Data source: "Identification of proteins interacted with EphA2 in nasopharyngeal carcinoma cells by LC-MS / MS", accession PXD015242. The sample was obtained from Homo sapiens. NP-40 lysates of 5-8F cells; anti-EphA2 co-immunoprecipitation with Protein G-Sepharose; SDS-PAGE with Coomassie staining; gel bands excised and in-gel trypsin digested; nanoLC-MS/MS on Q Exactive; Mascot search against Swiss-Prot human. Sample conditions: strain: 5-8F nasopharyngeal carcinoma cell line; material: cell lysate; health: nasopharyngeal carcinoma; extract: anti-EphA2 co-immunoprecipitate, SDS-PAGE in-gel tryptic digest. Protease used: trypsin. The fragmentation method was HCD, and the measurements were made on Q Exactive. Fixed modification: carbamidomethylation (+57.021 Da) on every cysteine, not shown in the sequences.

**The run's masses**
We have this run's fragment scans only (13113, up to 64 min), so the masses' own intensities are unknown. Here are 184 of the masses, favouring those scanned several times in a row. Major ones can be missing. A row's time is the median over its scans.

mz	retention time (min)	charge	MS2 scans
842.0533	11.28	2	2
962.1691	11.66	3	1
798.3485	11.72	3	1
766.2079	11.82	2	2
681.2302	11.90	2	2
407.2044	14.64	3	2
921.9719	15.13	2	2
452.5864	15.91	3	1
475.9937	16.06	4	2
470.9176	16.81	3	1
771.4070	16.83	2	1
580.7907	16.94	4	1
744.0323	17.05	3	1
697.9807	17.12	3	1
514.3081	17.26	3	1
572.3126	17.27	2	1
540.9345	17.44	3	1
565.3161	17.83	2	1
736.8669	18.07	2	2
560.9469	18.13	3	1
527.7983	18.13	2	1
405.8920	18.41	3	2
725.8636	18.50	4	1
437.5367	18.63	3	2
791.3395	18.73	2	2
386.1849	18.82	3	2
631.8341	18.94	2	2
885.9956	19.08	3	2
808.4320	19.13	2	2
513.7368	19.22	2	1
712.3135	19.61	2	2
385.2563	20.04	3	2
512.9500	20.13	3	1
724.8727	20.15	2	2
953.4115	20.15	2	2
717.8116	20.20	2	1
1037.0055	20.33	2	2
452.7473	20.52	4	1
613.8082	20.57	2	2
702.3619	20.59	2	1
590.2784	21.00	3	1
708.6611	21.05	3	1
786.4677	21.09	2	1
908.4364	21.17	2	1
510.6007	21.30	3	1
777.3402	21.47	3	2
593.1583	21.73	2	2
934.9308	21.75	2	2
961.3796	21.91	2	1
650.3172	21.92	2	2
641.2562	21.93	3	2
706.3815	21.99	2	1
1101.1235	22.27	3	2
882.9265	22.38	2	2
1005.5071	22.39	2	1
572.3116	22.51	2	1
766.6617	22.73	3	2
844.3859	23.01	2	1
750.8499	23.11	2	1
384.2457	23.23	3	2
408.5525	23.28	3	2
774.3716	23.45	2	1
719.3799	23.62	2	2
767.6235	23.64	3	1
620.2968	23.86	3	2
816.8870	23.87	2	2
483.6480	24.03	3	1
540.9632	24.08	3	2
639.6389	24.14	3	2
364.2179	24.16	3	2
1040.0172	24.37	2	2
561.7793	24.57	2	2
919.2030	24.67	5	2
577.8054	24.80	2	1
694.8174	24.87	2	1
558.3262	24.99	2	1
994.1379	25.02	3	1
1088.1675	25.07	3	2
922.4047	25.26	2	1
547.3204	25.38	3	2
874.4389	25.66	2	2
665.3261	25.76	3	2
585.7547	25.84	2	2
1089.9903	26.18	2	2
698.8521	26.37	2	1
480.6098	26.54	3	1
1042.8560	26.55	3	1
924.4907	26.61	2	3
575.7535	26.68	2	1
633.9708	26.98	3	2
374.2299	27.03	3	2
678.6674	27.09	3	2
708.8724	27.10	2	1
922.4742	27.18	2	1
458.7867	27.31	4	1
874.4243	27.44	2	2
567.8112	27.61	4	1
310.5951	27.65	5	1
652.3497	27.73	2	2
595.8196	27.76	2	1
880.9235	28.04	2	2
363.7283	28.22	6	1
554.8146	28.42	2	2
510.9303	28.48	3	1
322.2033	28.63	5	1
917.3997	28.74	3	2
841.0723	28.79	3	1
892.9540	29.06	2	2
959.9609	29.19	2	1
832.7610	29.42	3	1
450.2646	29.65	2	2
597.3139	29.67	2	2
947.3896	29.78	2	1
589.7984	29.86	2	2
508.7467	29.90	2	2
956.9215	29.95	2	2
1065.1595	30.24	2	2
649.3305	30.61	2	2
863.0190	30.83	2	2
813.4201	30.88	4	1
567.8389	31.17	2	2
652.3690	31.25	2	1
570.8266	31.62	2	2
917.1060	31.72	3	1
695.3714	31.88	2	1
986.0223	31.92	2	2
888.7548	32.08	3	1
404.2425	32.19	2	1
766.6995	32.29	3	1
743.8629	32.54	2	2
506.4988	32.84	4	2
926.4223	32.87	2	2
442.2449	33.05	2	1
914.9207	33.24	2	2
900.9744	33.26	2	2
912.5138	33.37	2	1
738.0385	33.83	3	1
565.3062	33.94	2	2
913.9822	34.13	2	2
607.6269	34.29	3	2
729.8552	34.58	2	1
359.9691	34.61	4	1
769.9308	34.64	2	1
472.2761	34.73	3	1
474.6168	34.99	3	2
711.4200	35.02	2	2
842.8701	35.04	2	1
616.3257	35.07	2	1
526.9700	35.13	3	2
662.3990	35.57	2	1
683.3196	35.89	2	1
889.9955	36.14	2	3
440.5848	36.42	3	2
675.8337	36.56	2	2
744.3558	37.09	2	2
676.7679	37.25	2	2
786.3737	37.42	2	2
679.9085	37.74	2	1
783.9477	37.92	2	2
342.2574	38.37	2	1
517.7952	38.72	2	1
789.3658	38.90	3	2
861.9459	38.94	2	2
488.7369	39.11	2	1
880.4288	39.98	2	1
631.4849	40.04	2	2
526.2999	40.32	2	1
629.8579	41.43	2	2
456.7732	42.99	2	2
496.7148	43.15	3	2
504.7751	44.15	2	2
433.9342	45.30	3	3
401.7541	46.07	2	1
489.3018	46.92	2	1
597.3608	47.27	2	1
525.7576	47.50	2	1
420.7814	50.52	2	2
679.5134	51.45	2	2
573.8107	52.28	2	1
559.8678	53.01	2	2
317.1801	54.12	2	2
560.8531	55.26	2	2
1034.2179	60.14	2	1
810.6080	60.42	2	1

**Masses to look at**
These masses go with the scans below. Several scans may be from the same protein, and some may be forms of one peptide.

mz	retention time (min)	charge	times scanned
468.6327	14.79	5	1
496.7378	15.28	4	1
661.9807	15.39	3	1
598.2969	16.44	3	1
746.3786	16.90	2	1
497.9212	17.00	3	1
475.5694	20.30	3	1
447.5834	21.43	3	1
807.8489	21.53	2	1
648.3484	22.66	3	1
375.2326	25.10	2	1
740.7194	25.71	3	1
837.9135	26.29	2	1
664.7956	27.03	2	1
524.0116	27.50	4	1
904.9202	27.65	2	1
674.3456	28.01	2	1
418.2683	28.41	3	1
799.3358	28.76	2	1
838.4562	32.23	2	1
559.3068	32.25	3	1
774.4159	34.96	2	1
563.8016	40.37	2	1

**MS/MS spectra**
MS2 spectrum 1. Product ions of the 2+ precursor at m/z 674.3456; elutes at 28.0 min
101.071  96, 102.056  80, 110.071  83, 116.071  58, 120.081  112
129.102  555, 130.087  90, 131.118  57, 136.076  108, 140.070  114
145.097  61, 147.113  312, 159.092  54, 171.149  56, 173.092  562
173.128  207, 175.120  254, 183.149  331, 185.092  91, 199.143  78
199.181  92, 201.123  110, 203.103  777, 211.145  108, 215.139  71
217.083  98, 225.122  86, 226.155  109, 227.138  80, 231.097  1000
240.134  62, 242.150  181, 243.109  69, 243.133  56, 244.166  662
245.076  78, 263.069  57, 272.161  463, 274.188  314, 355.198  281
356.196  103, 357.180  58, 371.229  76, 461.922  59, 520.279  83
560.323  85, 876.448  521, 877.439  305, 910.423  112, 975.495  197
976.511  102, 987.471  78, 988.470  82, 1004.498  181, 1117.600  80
Top hit: TEIQNIEFEPK (99%)
Source protein: E3 ubiquitin-protein ligase SHPRH (SHPRH, Q149N8)
What each peak is: imm Q (101.07) | imm E (102.06) | imm F (120.08) | y1-H2O (129.10) | y1-NH3 (130.09) | y1 (147.11) | a2 (203.10) | internal EI-CO (215.14) | internal EI-H2O (225.12) | y2-H2O (226.16) | y2-NH3 (227.14) | b2 (231.10) | internal IQ (242.15) | internal QN (243.11) | internal EI (243.13) | y2 (244.17) | y3-H2O (355.20) | internal IQN (356.20) | internal NIE (357.18) | y4 (520.28) | y7 (876.45) | b8 (975.50) | y8-NH3 (987.47) | y8-NH3 isotope (988.47) | y8 (1004.50) | y9 (1117.60)

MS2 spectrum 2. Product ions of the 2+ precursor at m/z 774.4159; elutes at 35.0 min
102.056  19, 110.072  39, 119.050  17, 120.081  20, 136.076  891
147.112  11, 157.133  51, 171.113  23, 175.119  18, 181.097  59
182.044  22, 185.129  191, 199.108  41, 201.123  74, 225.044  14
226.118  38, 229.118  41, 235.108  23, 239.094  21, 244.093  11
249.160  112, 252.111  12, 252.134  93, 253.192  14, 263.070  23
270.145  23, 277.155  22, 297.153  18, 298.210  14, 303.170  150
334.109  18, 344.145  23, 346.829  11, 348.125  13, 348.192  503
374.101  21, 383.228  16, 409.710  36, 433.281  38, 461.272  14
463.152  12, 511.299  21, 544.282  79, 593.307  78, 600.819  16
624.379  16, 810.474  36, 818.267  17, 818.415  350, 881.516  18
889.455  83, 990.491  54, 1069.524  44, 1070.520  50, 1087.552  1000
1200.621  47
Top hit: LAYLPTAPQPFSSR (99%)
Source protein: Nuclear receptor corepressor 2 (NCOR2, Q9Y618)
What each peak is: imm F (120.08) | imm Y (136.08) | a2 (157.13) | internal PT-CO (171.11) | y1 (175.12) | internal PT-H2O (181.10) | b2 (185.13) | internal PT (199.11) | internal PQ (226.12) | internal AY (235.11) | internal YL-CO (249.16) | internal PTA-H2O (252.13) | internal PTA (270.15) | internal YL (277.16) | internal APQ (297.15) | b3 (348.19) | internal LPTA (383.23) | y7++ (409.71) | a4 (433.28) | b4 (461.27) | y10++ (544.28) | y5 (593.31) | y11++ (600.82) | y7 (818.42) | y8 (889.46) | y9 (990.49) | y10-H2O (1069.52) | y10-NH3 (1070.52) | y10 (1087.55) | y11 (1200.62)

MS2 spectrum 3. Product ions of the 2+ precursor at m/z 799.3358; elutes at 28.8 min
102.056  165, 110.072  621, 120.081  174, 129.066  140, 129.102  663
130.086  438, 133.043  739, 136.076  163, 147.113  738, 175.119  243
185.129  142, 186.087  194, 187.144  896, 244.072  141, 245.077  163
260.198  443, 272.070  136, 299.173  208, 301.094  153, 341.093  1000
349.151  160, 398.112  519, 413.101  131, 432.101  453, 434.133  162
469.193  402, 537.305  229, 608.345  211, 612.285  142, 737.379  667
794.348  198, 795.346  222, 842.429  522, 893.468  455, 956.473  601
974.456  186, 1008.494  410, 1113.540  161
Top hit: (-17.03)-QCCGTDGVEANYIK (99%)
Source protein: Splicing factor 3B subunit 1 (SF3B1, O75533)
What each peak is: imm E (102.06) | y1-H2O (129.10) | y1-NH3 (130.09) | imm C(cam) (133.04) | imm Y (136.08) | y1 (147.11) | a2 (244.07) | y2 (260.20) | b2 (272.07) | internal ANY (349.15) | b3 (432.10) | internal CGTD (434.13) | y4 (537.31) | y5 (608.35) | y6 (737.38) | y8 (893.47) | y9 (1008.49)

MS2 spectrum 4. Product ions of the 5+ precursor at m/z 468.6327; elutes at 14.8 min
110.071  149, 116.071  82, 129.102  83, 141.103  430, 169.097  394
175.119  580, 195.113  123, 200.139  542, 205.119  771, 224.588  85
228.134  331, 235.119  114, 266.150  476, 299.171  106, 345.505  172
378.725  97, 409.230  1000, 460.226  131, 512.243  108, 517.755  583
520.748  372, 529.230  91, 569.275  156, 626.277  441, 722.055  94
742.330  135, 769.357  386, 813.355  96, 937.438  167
Top hit: NLAPHHASPDPPAPPASASDPHR (90%)
Source protein: Nuclear receptor corepressor 2 (NCOR2, Q9Y618)
What each peak is: imm H (110.07) | internal AP-CO (141.10) | internal AP (169.10) | y1 (175.12) | internal PP (195.11) | a2 (200.14) | y3++ (205.12) | b2 (228.13) | internal PH (235.12) | internal PPA (266.15) | b3 (299.17) | y10+++ (345.51) | y3 (409.23) | y9-H2O++ (460.23) | y10++ (517.76) | b10++ (520.75) | b11++ (569.28) | y7 (769.36)

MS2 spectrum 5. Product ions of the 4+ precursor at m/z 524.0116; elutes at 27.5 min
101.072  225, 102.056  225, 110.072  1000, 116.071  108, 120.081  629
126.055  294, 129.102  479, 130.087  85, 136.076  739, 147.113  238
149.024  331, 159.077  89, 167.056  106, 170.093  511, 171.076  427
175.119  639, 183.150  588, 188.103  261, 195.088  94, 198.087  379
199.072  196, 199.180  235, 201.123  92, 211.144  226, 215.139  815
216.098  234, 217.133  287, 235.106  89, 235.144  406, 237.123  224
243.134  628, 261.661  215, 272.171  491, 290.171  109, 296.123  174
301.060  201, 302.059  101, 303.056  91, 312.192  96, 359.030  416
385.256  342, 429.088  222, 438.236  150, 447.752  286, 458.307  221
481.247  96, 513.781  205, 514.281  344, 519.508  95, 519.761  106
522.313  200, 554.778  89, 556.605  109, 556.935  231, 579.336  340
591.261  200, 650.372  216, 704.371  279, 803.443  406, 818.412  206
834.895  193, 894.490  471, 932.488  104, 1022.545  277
Top hit: QSPLTYEDHGAPFAGHLPR (99%)
Source protein: Nuclear receptor corepressor 2 (NCOR2, Q9Y618)
What each peak is: a1 (101.07) | imm E (102.06) | imm H (110.07) | imm F (120.08) | imm Y (136.08) | y1 (175.12) | internal PL-CO (183.15) | a2 (188.10) | internal HG (195.09) | b2-H2O (198.09) | b2-NH3 (199.07) | internal PL (211.14) | internal LT (215.14) | b2 (216.10) | y4++ (261.66) | y2 (272.17) | y5++ (290.17) | b3-NH3 (296.12) | internal PLT (312.19) | y3 (385.26) | y8++ (447.75) | precursor-H2O++++ (519.51) | precursor-NH3++++ (519.76) | y4 (522.31) | y15+++ (556.61) | y5 (579.34) | b11-H2O++ (591.26) | y6 (650.37) | y8 (894.49) | y10 (1022.55)

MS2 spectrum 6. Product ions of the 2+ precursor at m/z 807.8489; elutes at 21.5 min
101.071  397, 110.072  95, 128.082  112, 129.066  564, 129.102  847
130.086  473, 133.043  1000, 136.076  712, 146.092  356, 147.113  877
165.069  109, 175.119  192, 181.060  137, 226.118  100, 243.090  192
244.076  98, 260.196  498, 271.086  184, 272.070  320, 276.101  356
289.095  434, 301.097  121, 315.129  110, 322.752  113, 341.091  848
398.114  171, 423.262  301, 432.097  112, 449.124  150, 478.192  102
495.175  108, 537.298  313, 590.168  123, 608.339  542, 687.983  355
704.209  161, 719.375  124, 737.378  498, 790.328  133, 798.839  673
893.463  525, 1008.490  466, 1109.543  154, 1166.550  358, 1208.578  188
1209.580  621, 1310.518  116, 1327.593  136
Compared with scan 3, the neutral mass is about 17.03 Da heavier. The peaks in common include scan 3's y1, y2, y4, y5, y6, y8 and y9. Moved by the same mass: that scan's b2 to 289.10, b3 to 449.12.
Top hit: QCCGTDGVEANYIK (99%)
Source protein: Splicing factor 3B subunit 1 (SF3B1, O75533)
What each peak is: a1 (101.07) | y1-H2O (129.10) | y1-NH3 (130.09) | imm C(cam) (133.04) | imm Y (136.08) | y1 (147.11) | y2 (260.20) | b2-H2O (271.09) | b2-NH3 (272.07) | b2 (289.10) | internal EAN (315.13) | y3 (423.26) | b3-NH3 (432.10) | b3 (449.12) | internal EANY (478.19) | y4 (537.30) | b5-NH3 (590.17) | y5 (608.34) | b6-H2O (704.21) | y6-H2O (719.38) | y6 (737.38) | precursor-H2O++ (798.84) | y8 (893.46) | y9 (1008.49) | y10 (1109.54) | y11 (1166.55)

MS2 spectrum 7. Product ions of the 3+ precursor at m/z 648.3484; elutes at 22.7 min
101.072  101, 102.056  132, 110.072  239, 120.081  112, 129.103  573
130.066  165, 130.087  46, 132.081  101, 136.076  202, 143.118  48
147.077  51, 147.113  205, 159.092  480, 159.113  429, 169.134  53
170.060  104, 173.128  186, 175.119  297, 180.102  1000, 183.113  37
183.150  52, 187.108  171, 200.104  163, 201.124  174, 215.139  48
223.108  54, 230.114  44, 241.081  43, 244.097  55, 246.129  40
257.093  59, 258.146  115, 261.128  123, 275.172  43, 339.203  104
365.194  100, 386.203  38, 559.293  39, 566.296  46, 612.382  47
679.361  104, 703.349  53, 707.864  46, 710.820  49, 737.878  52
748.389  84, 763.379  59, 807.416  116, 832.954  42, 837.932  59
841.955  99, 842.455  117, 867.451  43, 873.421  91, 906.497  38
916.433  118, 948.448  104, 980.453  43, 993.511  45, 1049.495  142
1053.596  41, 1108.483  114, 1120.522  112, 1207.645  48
Top hit: IM(+15.99)PIQHTLSVQSASSTVK (90%)
Source protein: MAP7 domain-containing protein 3 (MAP7D3, Q8IWC1)
What each peak is: imm Q (101.07) | imm H (110.07) | y1-H2O (129.10) | y1-NH3 (130.09) | y1 (147.11) | b2 (261.13) | y7 (679.36) | b13-NH3++ (703.35) | y8 (807.42) | y16-H2O++ (832.95) | y16++ (841.96) | y16++ isotope (842.46) | y9 (906.50) | y10 (993.51) | y12 (1207.65)

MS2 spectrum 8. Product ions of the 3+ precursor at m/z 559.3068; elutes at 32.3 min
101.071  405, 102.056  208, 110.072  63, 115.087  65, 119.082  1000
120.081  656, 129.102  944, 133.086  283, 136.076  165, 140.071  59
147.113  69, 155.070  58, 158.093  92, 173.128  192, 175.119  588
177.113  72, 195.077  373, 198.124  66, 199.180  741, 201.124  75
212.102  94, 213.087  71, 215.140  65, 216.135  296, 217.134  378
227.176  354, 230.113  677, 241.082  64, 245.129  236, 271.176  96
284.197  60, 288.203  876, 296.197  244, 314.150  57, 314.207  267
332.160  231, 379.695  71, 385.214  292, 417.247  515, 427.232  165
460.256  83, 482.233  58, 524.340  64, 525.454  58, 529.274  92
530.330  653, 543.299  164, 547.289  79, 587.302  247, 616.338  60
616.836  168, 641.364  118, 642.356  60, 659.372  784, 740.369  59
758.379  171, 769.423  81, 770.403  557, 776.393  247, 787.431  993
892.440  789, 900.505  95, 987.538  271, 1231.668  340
Top hit: TQSKPFSIQELELR (99%)
Source protein: Nuclear receptor corepressor 2 (NCOR2, Q9Y618)
What each peak is: imm Q (101.07) | imm E (102.06) | imm F (120.08) | y1-NH3 (158.09) | internal SI-CO (173.13) | y1 (175.12) | internal SK-H2O (198.12) | internal SI (201.12) | b2-H2O (212.10) | b2-NH3 (213.09) | internal SK (216.14) | internal PF-CO (217.13) | b2 (230.11) | internal PF (245.13) | y2-NH3 (271.18) | y2 (288.20) | internal PFS-H2O (314.15) | internal PFS (332.16) | b7-H2O++ (379.70) | y6-H2O++ (385.21) | y3 (417.25) | b4-H2O (427.23) | internal SKPF (460.26) | y4 (530.33) | y10++ (616.34) | y5-H2O (641.36) | y5 (659.37) | b7-H2O (758.38) | y6-H2O (769.42) | y6-NH3 (770.40) | b7 (776.39) | y6 (787.43) | y8 (987.54) | y10 (1231.67)

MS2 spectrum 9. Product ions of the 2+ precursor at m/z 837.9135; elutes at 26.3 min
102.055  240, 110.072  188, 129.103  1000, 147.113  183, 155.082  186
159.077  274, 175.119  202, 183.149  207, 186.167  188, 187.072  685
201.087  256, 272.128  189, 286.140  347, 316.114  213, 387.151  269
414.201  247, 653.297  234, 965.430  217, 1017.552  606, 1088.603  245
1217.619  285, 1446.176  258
Top hit: DAEAAEATAEGALKAEK (90%)
Source protein: Nuclear receptor corepressor 2 (NCOR2, Q9Y618)
What each peak is: imm E (102.06) | y1-H2O (129.10) | y1 (147.11) | a2 (159.08) | b2 (187.07) | internal AE (201.09) | b3 (316.11) | b4 (387.15) | y10 (1017.55) | y11 (1088.60) | y12 (1217.62)

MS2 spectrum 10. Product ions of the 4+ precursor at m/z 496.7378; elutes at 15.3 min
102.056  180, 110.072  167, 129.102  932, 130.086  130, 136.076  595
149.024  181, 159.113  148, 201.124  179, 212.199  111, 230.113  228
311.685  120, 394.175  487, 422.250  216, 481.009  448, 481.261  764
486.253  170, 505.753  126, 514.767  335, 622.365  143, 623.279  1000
Top hit: KGHVLSYEGGM(+15.99)SVTQCSK (90%)
Source protein: Nuclear receptor corepressor 2 (NCOR2, Q9Y618)
What each peak is: imm E (102.06) | imm H (110.07) | y1-H2O (129.10) | y1-NH3 (130.09) | imm Y (136.08) | internal LS (201.12) | internal TQ (230.11) | b6++ (311.69) | y3 (394.18) | b4 (422.25) | b9++ (486.25) | b10-H2O++ (505.75) | b6 (622.37) | y5 (623.28)

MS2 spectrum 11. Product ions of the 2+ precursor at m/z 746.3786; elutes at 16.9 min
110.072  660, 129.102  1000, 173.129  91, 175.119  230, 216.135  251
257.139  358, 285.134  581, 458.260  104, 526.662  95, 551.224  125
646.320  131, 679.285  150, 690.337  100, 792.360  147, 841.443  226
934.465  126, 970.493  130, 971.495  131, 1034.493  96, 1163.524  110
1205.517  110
Top hit: LSKEELIQNM(+15.99)DR (99%)
Source protein: Nuclear receptor corepressor 2 (NCOR2, Q9Y618)
What each peak is: a2 (173.13) | y1 (175.12) | b4 (458.26) | y4 (551.22) | y10++ (646.32) | y5 (679.29) | y6 (792.36) | y8-CH4SO (970.49) | y8-CH4SO isotope (971.50) | y8 (1034.49) | y9 (1163.52)

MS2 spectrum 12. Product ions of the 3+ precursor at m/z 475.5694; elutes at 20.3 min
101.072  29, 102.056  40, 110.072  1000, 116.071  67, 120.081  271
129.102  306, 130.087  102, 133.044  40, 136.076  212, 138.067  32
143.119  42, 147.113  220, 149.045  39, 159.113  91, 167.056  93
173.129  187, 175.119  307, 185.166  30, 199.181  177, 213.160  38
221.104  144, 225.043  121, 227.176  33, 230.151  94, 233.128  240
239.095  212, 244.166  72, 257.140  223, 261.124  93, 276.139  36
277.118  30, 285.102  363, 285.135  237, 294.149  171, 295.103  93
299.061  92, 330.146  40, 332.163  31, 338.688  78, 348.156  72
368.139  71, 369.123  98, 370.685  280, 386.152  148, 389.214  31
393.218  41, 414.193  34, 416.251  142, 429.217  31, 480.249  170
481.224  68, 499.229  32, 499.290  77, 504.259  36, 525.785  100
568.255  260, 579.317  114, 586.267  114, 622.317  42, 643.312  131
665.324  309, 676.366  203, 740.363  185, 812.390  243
Top hit: M(+15.99)HTISVPYSVM(+15.99)K (99%)
Source protein: Disco-interacting protein 2 homolog B (DIP2B, Q9P265)
What each peak is: imm H (110.07) | y1-H2O (129.10) | y1-NH3 (130.09) | imm Y (136.08) | y1 (147.11) | b2-CH4SO (221.10) | y2-CH4SO (230.15) | internal PY-CO (233.13) | internal PY (261.12) | y2-H2O (276.14) | y2-NH3 (277.12) | b2 (285.10) | y2 (294.15) | internal PYS-H2O (330.15) | y6-CH4SO++ (338.69) | internal PYS (348.16) | b3-H2O (368.14) | y6++ (370.69) | b3 (386.15) | y3 (393.22) | y4-CH4SO (416.25) | y4 (480.25) | b4-H2O (481.22) | b4 (499.23) | b5-H2O (568.26) | y5-CH4SO (579.32) | b5 (586.27) | y5 (643.31) | y6-CH4SO (676.37) | y6 (740.36)

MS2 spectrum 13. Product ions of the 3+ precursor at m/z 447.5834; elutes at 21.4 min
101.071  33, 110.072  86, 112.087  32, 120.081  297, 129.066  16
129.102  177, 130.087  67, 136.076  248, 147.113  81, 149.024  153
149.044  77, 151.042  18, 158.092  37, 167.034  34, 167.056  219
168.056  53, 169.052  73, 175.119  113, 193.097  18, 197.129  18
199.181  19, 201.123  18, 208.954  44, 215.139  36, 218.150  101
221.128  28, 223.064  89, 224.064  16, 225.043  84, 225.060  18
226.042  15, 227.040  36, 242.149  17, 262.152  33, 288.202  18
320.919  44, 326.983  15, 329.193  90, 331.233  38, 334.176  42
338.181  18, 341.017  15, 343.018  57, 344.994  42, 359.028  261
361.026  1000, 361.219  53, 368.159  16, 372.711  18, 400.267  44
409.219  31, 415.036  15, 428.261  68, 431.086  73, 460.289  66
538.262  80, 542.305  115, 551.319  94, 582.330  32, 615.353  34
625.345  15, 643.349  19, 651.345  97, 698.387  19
Top hit: RATVNTFGYIAK (99%)
Source protein: Splicing factor 3B subunit 1 (SF3B1, O75533)
What each peak is: imm R-NH3 (112.09) | imm F (120.08) | y1-H2O (129.10) | y1-NH3 (130.09) | imm Y (136.08) | y1 (147.11) | y2-NH3 (201.12) | y2 (218.15) | b3 (329.19) | y3 (331.23) | internal GYI (334.18) | internal FGY (368.16) | a4 (400.27) | b4 (428.26) | b5 (542.31) | y5 (551.32) | a6 (615.35) | b6-H2O (625.35) | b6 (643.35) | y6 (698.39)

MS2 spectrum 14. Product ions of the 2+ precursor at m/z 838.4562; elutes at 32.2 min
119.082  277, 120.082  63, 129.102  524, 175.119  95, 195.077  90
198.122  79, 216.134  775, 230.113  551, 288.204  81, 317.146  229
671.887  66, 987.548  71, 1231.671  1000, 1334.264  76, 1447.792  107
Same neutral mass as scan 8, at another charge and at about the same time. Shared peaks include scan 8's b2, y1, y2, y8 and y10.
Top hit: TQSKPFSIQELELR (90%)
Source protein: Nuclear receptor corepressor 2 (NCOR2, Q9Y618)
What each peak is: imm F (120.08) | y1 (175.12) | internal SK-H2O (198.12) | internal SK (216.13) | b2 (230.11) | y2 (288.20) | b3 (317.15) | y8 (987.55) | y10 (1231.67)

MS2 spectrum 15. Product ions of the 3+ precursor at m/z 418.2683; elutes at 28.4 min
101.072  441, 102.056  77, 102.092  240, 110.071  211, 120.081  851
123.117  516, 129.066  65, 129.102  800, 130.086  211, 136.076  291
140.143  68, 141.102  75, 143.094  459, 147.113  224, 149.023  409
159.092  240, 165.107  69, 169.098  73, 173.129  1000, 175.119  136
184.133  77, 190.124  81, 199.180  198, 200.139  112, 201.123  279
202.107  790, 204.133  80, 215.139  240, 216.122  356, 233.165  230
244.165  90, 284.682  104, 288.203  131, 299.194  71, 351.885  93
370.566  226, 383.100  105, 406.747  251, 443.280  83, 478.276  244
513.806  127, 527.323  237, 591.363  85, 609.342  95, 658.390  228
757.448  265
Top hit: none found

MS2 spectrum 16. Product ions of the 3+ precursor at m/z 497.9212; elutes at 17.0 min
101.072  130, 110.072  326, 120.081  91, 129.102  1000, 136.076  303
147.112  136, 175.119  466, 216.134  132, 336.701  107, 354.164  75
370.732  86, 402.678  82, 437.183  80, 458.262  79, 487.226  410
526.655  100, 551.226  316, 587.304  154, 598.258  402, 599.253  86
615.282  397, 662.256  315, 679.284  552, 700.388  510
The same neutral mass as scan 11, at another charge and at about the same time. Recurring here: scan 11's b4, y1, y4 and y5.
Top hit: LSKEELIQNM(+15.99)DR (99%)
Source protein: Nuclear receptor corepressor 2 (NCOR2, Q9Y618)
What each peak is: imm Q (101.07) | y1 (175.12) | y3 (437.18) | b4 (458.26) | y4-CH4SO (487.23) | y4 (551.23) | b5 (587.30) | y5-CH4SO (615.28) | y5-NH3 (662.26) | y5 (679.28) | b6 (700.39)

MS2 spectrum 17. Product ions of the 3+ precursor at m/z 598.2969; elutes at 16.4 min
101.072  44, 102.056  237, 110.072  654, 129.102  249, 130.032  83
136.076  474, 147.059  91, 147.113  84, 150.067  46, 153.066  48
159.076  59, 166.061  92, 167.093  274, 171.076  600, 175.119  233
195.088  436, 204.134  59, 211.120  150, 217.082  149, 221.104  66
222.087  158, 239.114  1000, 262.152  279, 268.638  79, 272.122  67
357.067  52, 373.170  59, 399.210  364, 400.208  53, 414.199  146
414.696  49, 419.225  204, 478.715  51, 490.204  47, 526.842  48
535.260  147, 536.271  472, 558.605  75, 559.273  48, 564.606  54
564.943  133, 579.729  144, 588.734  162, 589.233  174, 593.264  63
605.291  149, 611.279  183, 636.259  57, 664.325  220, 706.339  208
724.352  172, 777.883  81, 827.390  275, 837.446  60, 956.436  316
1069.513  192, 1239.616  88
Top hit: THTDVGLLEYQHHSR (99%)
Source protein: Nuclear receptor corepressor 2 (NCOR2, Q9Y618)
What each peak is: imm Q (101.07) | imm E (102.06) | imm H (110.07) | imm Y (136.08) | y1 (175.12) | a2 (211.12) | internal TD (217.08) | b2-H2O (221.10) | b2 (239.11) | y2 (262.15) | y4++ (268.64) | internal DVG (272.12) | internal TDVG (373.17) | y3 (399.21) | y6++ (414.20) | b8++ (419.23) | y7++ (478.72) | y8++ (535.26) | y4 (536.27) | b6-H2O (593.26) | b6 (611.28) | y5 (664.33) | b7-H2O (706.34) | b7 (724.35) | y13++ (777.88) | y6 (827.39) | b8 (837.45) | y7 (956.44) | y8 (1069.51) | y10 (1239.62)

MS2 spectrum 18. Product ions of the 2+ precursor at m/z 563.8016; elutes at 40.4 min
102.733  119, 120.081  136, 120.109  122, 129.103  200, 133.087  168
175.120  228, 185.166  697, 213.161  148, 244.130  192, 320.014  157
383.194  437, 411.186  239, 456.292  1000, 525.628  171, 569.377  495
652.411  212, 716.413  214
Top hit: (-17.03)-QADIM(+15.99)LPALR (90%)
Source protein: Epiplakin (EPPK1, P58107)
What each peak is: y1 (175.12) | a4 (383.19) | b4 (411.19) | y4 (456.29) | y5 (569.38) | y6-CH4SO (652.41) | y6 (716.41)

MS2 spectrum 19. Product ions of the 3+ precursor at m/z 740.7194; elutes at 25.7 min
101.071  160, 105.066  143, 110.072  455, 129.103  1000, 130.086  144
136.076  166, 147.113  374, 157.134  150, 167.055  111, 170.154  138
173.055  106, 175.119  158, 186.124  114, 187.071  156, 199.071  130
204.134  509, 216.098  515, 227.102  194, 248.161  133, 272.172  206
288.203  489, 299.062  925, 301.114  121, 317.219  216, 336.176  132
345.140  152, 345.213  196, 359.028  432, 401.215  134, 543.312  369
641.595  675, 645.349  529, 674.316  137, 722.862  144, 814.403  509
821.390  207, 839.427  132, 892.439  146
Top hit: SQELHLRPESHSYLPELGK (90%)
Source protein: Nuclear receptor corepressor 2 (NCOR2, Q9Y618)
What each peak is: imm Q (101.07) | imm H (110.07) | y1-H2O (129.10) | y1-NH3 (130.09) | imm Y (136.08) | y1 (147.11) | y2-H2O (186.12) | b2-NH3 (199.07) | y2 (204.13) | b2 (216.10) | y3 (317.22) | b3 (345.14) | y5 (543.31) | b14++ (839.43)

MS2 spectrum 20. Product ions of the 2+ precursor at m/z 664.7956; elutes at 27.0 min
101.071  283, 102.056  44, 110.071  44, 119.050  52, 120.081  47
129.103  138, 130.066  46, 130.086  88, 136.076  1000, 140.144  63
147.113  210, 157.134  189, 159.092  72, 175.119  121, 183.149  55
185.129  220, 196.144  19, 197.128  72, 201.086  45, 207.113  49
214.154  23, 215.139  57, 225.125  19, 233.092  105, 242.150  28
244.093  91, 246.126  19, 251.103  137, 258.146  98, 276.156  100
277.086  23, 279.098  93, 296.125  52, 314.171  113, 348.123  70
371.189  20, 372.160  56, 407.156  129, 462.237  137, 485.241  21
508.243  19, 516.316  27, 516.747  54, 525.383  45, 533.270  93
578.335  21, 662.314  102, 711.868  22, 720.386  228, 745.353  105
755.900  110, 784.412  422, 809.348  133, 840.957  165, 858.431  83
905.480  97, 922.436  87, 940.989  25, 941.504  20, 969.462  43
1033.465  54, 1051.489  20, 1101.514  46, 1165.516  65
Top hit: YDQLM(+15.99)EAWEK (99%)
Source protein: Nuclear receptor corepressor 2 (NCOR2, Q9Y618) (or a close relative)
What each peak is: imm Q (101.07) | imm E (102.06) | y1-H2O (129.10) | y1-NH3 (130.09) | imm Y (136.08) | y1 (147.11) | imm W (159.09) | internal EA (201.09) | internal QL-CO (214.15) | internal QL (242.15) | internal DQ (244.09) | a2 (251.10) | y2-H2O (258.15) | y2 (276.16) | internal M(+15.99)E (277.09) | b2 (279.10) | internal M(+15.99)EA (348.12) | b3 (407.16) | y3 (462.24) | y8-H2O++ (516.75) | y4 (533.27) | y5 (662.31) | y6-CH4SO (745.35) | y6 (809.35) | y7-CH4SO (858.43) | y7 (922.44) | y8-NH3 (1033.47) | y9-CH4SO (1101.51) | y9 (1165.52)

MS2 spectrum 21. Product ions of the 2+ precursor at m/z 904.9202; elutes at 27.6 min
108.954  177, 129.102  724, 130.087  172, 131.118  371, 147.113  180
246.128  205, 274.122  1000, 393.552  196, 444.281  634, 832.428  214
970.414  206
Top hit: ICLDEAQM(+15.99)VECPTVK (90%)
Source protein: E3 ubiquitin-protein ligase SHPRH (SHPRH, Q149N8)
What each peak is: y1-H2O (129.10) | y1-NH3 (130.09) | y1 (147.11) | a2 (246.13) | b2 (274.12) | y4 (444.28) | y7 (832.43)

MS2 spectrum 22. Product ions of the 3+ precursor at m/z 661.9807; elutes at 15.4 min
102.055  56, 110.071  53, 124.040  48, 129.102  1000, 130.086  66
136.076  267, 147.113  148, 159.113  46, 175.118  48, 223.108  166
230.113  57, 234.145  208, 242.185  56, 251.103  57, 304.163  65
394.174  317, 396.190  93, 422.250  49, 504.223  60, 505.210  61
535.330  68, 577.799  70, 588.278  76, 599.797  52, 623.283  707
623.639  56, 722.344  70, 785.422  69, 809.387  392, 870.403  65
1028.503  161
Same neutral mass as scan 10, in a different charge state and at about the same time. The peaks in common include scan 10's b4, y3 and y5.
Top hit: KGHVLSYEGGM(+15.99)SVTQCSK (99%)
Source protein: Nuclear receptor corepressor 2 (NCOR2, Q9Y618)
What each peak is: imm E (102.06) | imm H (110.07) | y1-H2O (129.10) | y1-NH3 (130.09) | imm Y (136.08) | y1 (147.11) | internal SY-CO (223.11) | internal TQ (230.11) | y2 (234.15) | internal SY (251.10) | y3 (394.17) | y7-H2O++ (396.19) | b4 (422.25) | y4-H2O (504.22) | y4-NH3 (505.21) | b5 (535.33) | b11++ (588.28) | y5 (623.28) | y6 (722.34) | b7 (785.42) | y7 (809.39) | b10 (1028.50)

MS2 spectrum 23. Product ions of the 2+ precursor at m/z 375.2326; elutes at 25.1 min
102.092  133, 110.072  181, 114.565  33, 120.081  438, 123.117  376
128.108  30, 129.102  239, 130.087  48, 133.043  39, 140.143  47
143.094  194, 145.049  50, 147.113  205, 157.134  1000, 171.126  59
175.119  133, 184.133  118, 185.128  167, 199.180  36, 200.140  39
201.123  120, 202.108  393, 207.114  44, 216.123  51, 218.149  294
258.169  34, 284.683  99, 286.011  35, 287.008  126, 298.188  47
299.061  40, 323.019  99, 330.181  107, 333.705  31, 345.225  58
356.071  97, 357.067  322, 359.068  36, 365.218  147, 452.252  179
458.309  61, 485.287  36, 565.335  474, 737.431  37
Top hit: AILSFAK (98%)
Source protein: E3 ubiquitin-protein ligase SHPRH (SHPRH, Q149N8) (or a close relative)
What each peak is: imm F (120.08) | y1-H2O (129.10) | y1-NH3 (130.09) | y1 (147.11) | a2 (157.13) | b2 (185.13) | y2-H2O (200.14) | y2-NH3 (201.12) | y2 (218.15) | y3 (365.22) | y4 (452.25) | y5 (565.34)

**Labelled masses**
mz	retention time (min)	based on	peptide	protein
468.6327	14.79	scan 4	NLAPHHASPDPPAPPASASDPHR	NCOR2
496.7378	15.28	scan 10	KGHVLSYEGGM(+15.99)SVTQCSK	NCOR2
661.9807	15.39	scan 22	KGHVLSYEGGM(+15.99)SVTQCSK	NCOR2
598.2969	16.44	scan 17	THTDVGLLEYQHHSR	NCOR2
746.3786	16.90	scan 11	LSKEELIQNM(+15.99)DR	NCOR2
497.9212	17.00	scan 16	LSKEELIQNM(+15.99)DR	NCOR2
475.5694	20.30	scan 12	M(+15.99)HTISVPYSVM(+15.99)K	DIP2B
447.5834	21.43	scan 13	RATVNTFGYIAK	SF3B1
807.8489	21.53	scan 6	QCCGTDGVEANYIK	SF3B1
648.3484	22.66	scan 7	IM(+15.99)PIQHTLSVQSASSTVK	MAP7D3
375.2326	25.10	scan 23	AILSFAK	SHPRH (or a close relative)
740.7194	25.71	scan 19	SQELHLRPESHSYLPELGK	NCOR2
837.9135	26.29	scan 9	DAEAAEATAEGALKAEK	NCOR2
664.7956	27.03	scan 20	YDQLM(+15.99)EAWEK	NCOR2 (or a close relative)
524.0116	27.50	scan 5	QSPLTYEDHGAPFAGHLPR	NCOR2
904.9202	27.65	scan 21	ICLDEAQM(+15.99)VECPTVK	SHPRH
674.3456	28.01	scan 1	TEIQNIEFEPK	SHPRH
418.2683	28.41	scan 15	unknown	-
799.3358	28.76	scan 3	(-17.03)-QCCGTDGVEANYIK	SF3B1
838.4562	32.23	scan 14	TQSKPFSIQELELR	NCOR2
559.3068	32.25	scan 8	TQSKPFSIQELELR	NCOR2
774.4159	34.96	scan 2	LAYLPTAPQPFSSR	NCOR2
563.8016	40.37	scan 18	(-17.03)-QADIM(+15.99)LPALR	EPPK1

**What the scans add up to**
- Scans 1, 21 and 23: 3 peptides of E3 ubiquitin-protein ligase SHPRH (SHPRH, Q149N8). These scans cover residues 424-434, 816-830 and 1303-1309 of its 1683 residues. 1 of the peptides could also come from a close relative.
- Scans 2, 4, 5, 8, 9, 10, 11, 14, 16, 17, 19, 20 and 22: 10 peptides of Nuclear receptor corepressor 2 (NCOR2, Q9Y618). These scans cover residues 33-47, 79-97, 167-178, 302-311, 879-895, 1274-1291, 1538-1556, 1758-1771, 1998-2020 and 2023-2036 of its 2514 residues. 1 of the peptides could also come from a close relative.
- Scans 3, 6 and 13: 2 peptides of Splicing factor 3B subunit 1 (SF3B1, O75533). These scans cover residues 794-807 and 1075-1086 of its 1304 residues.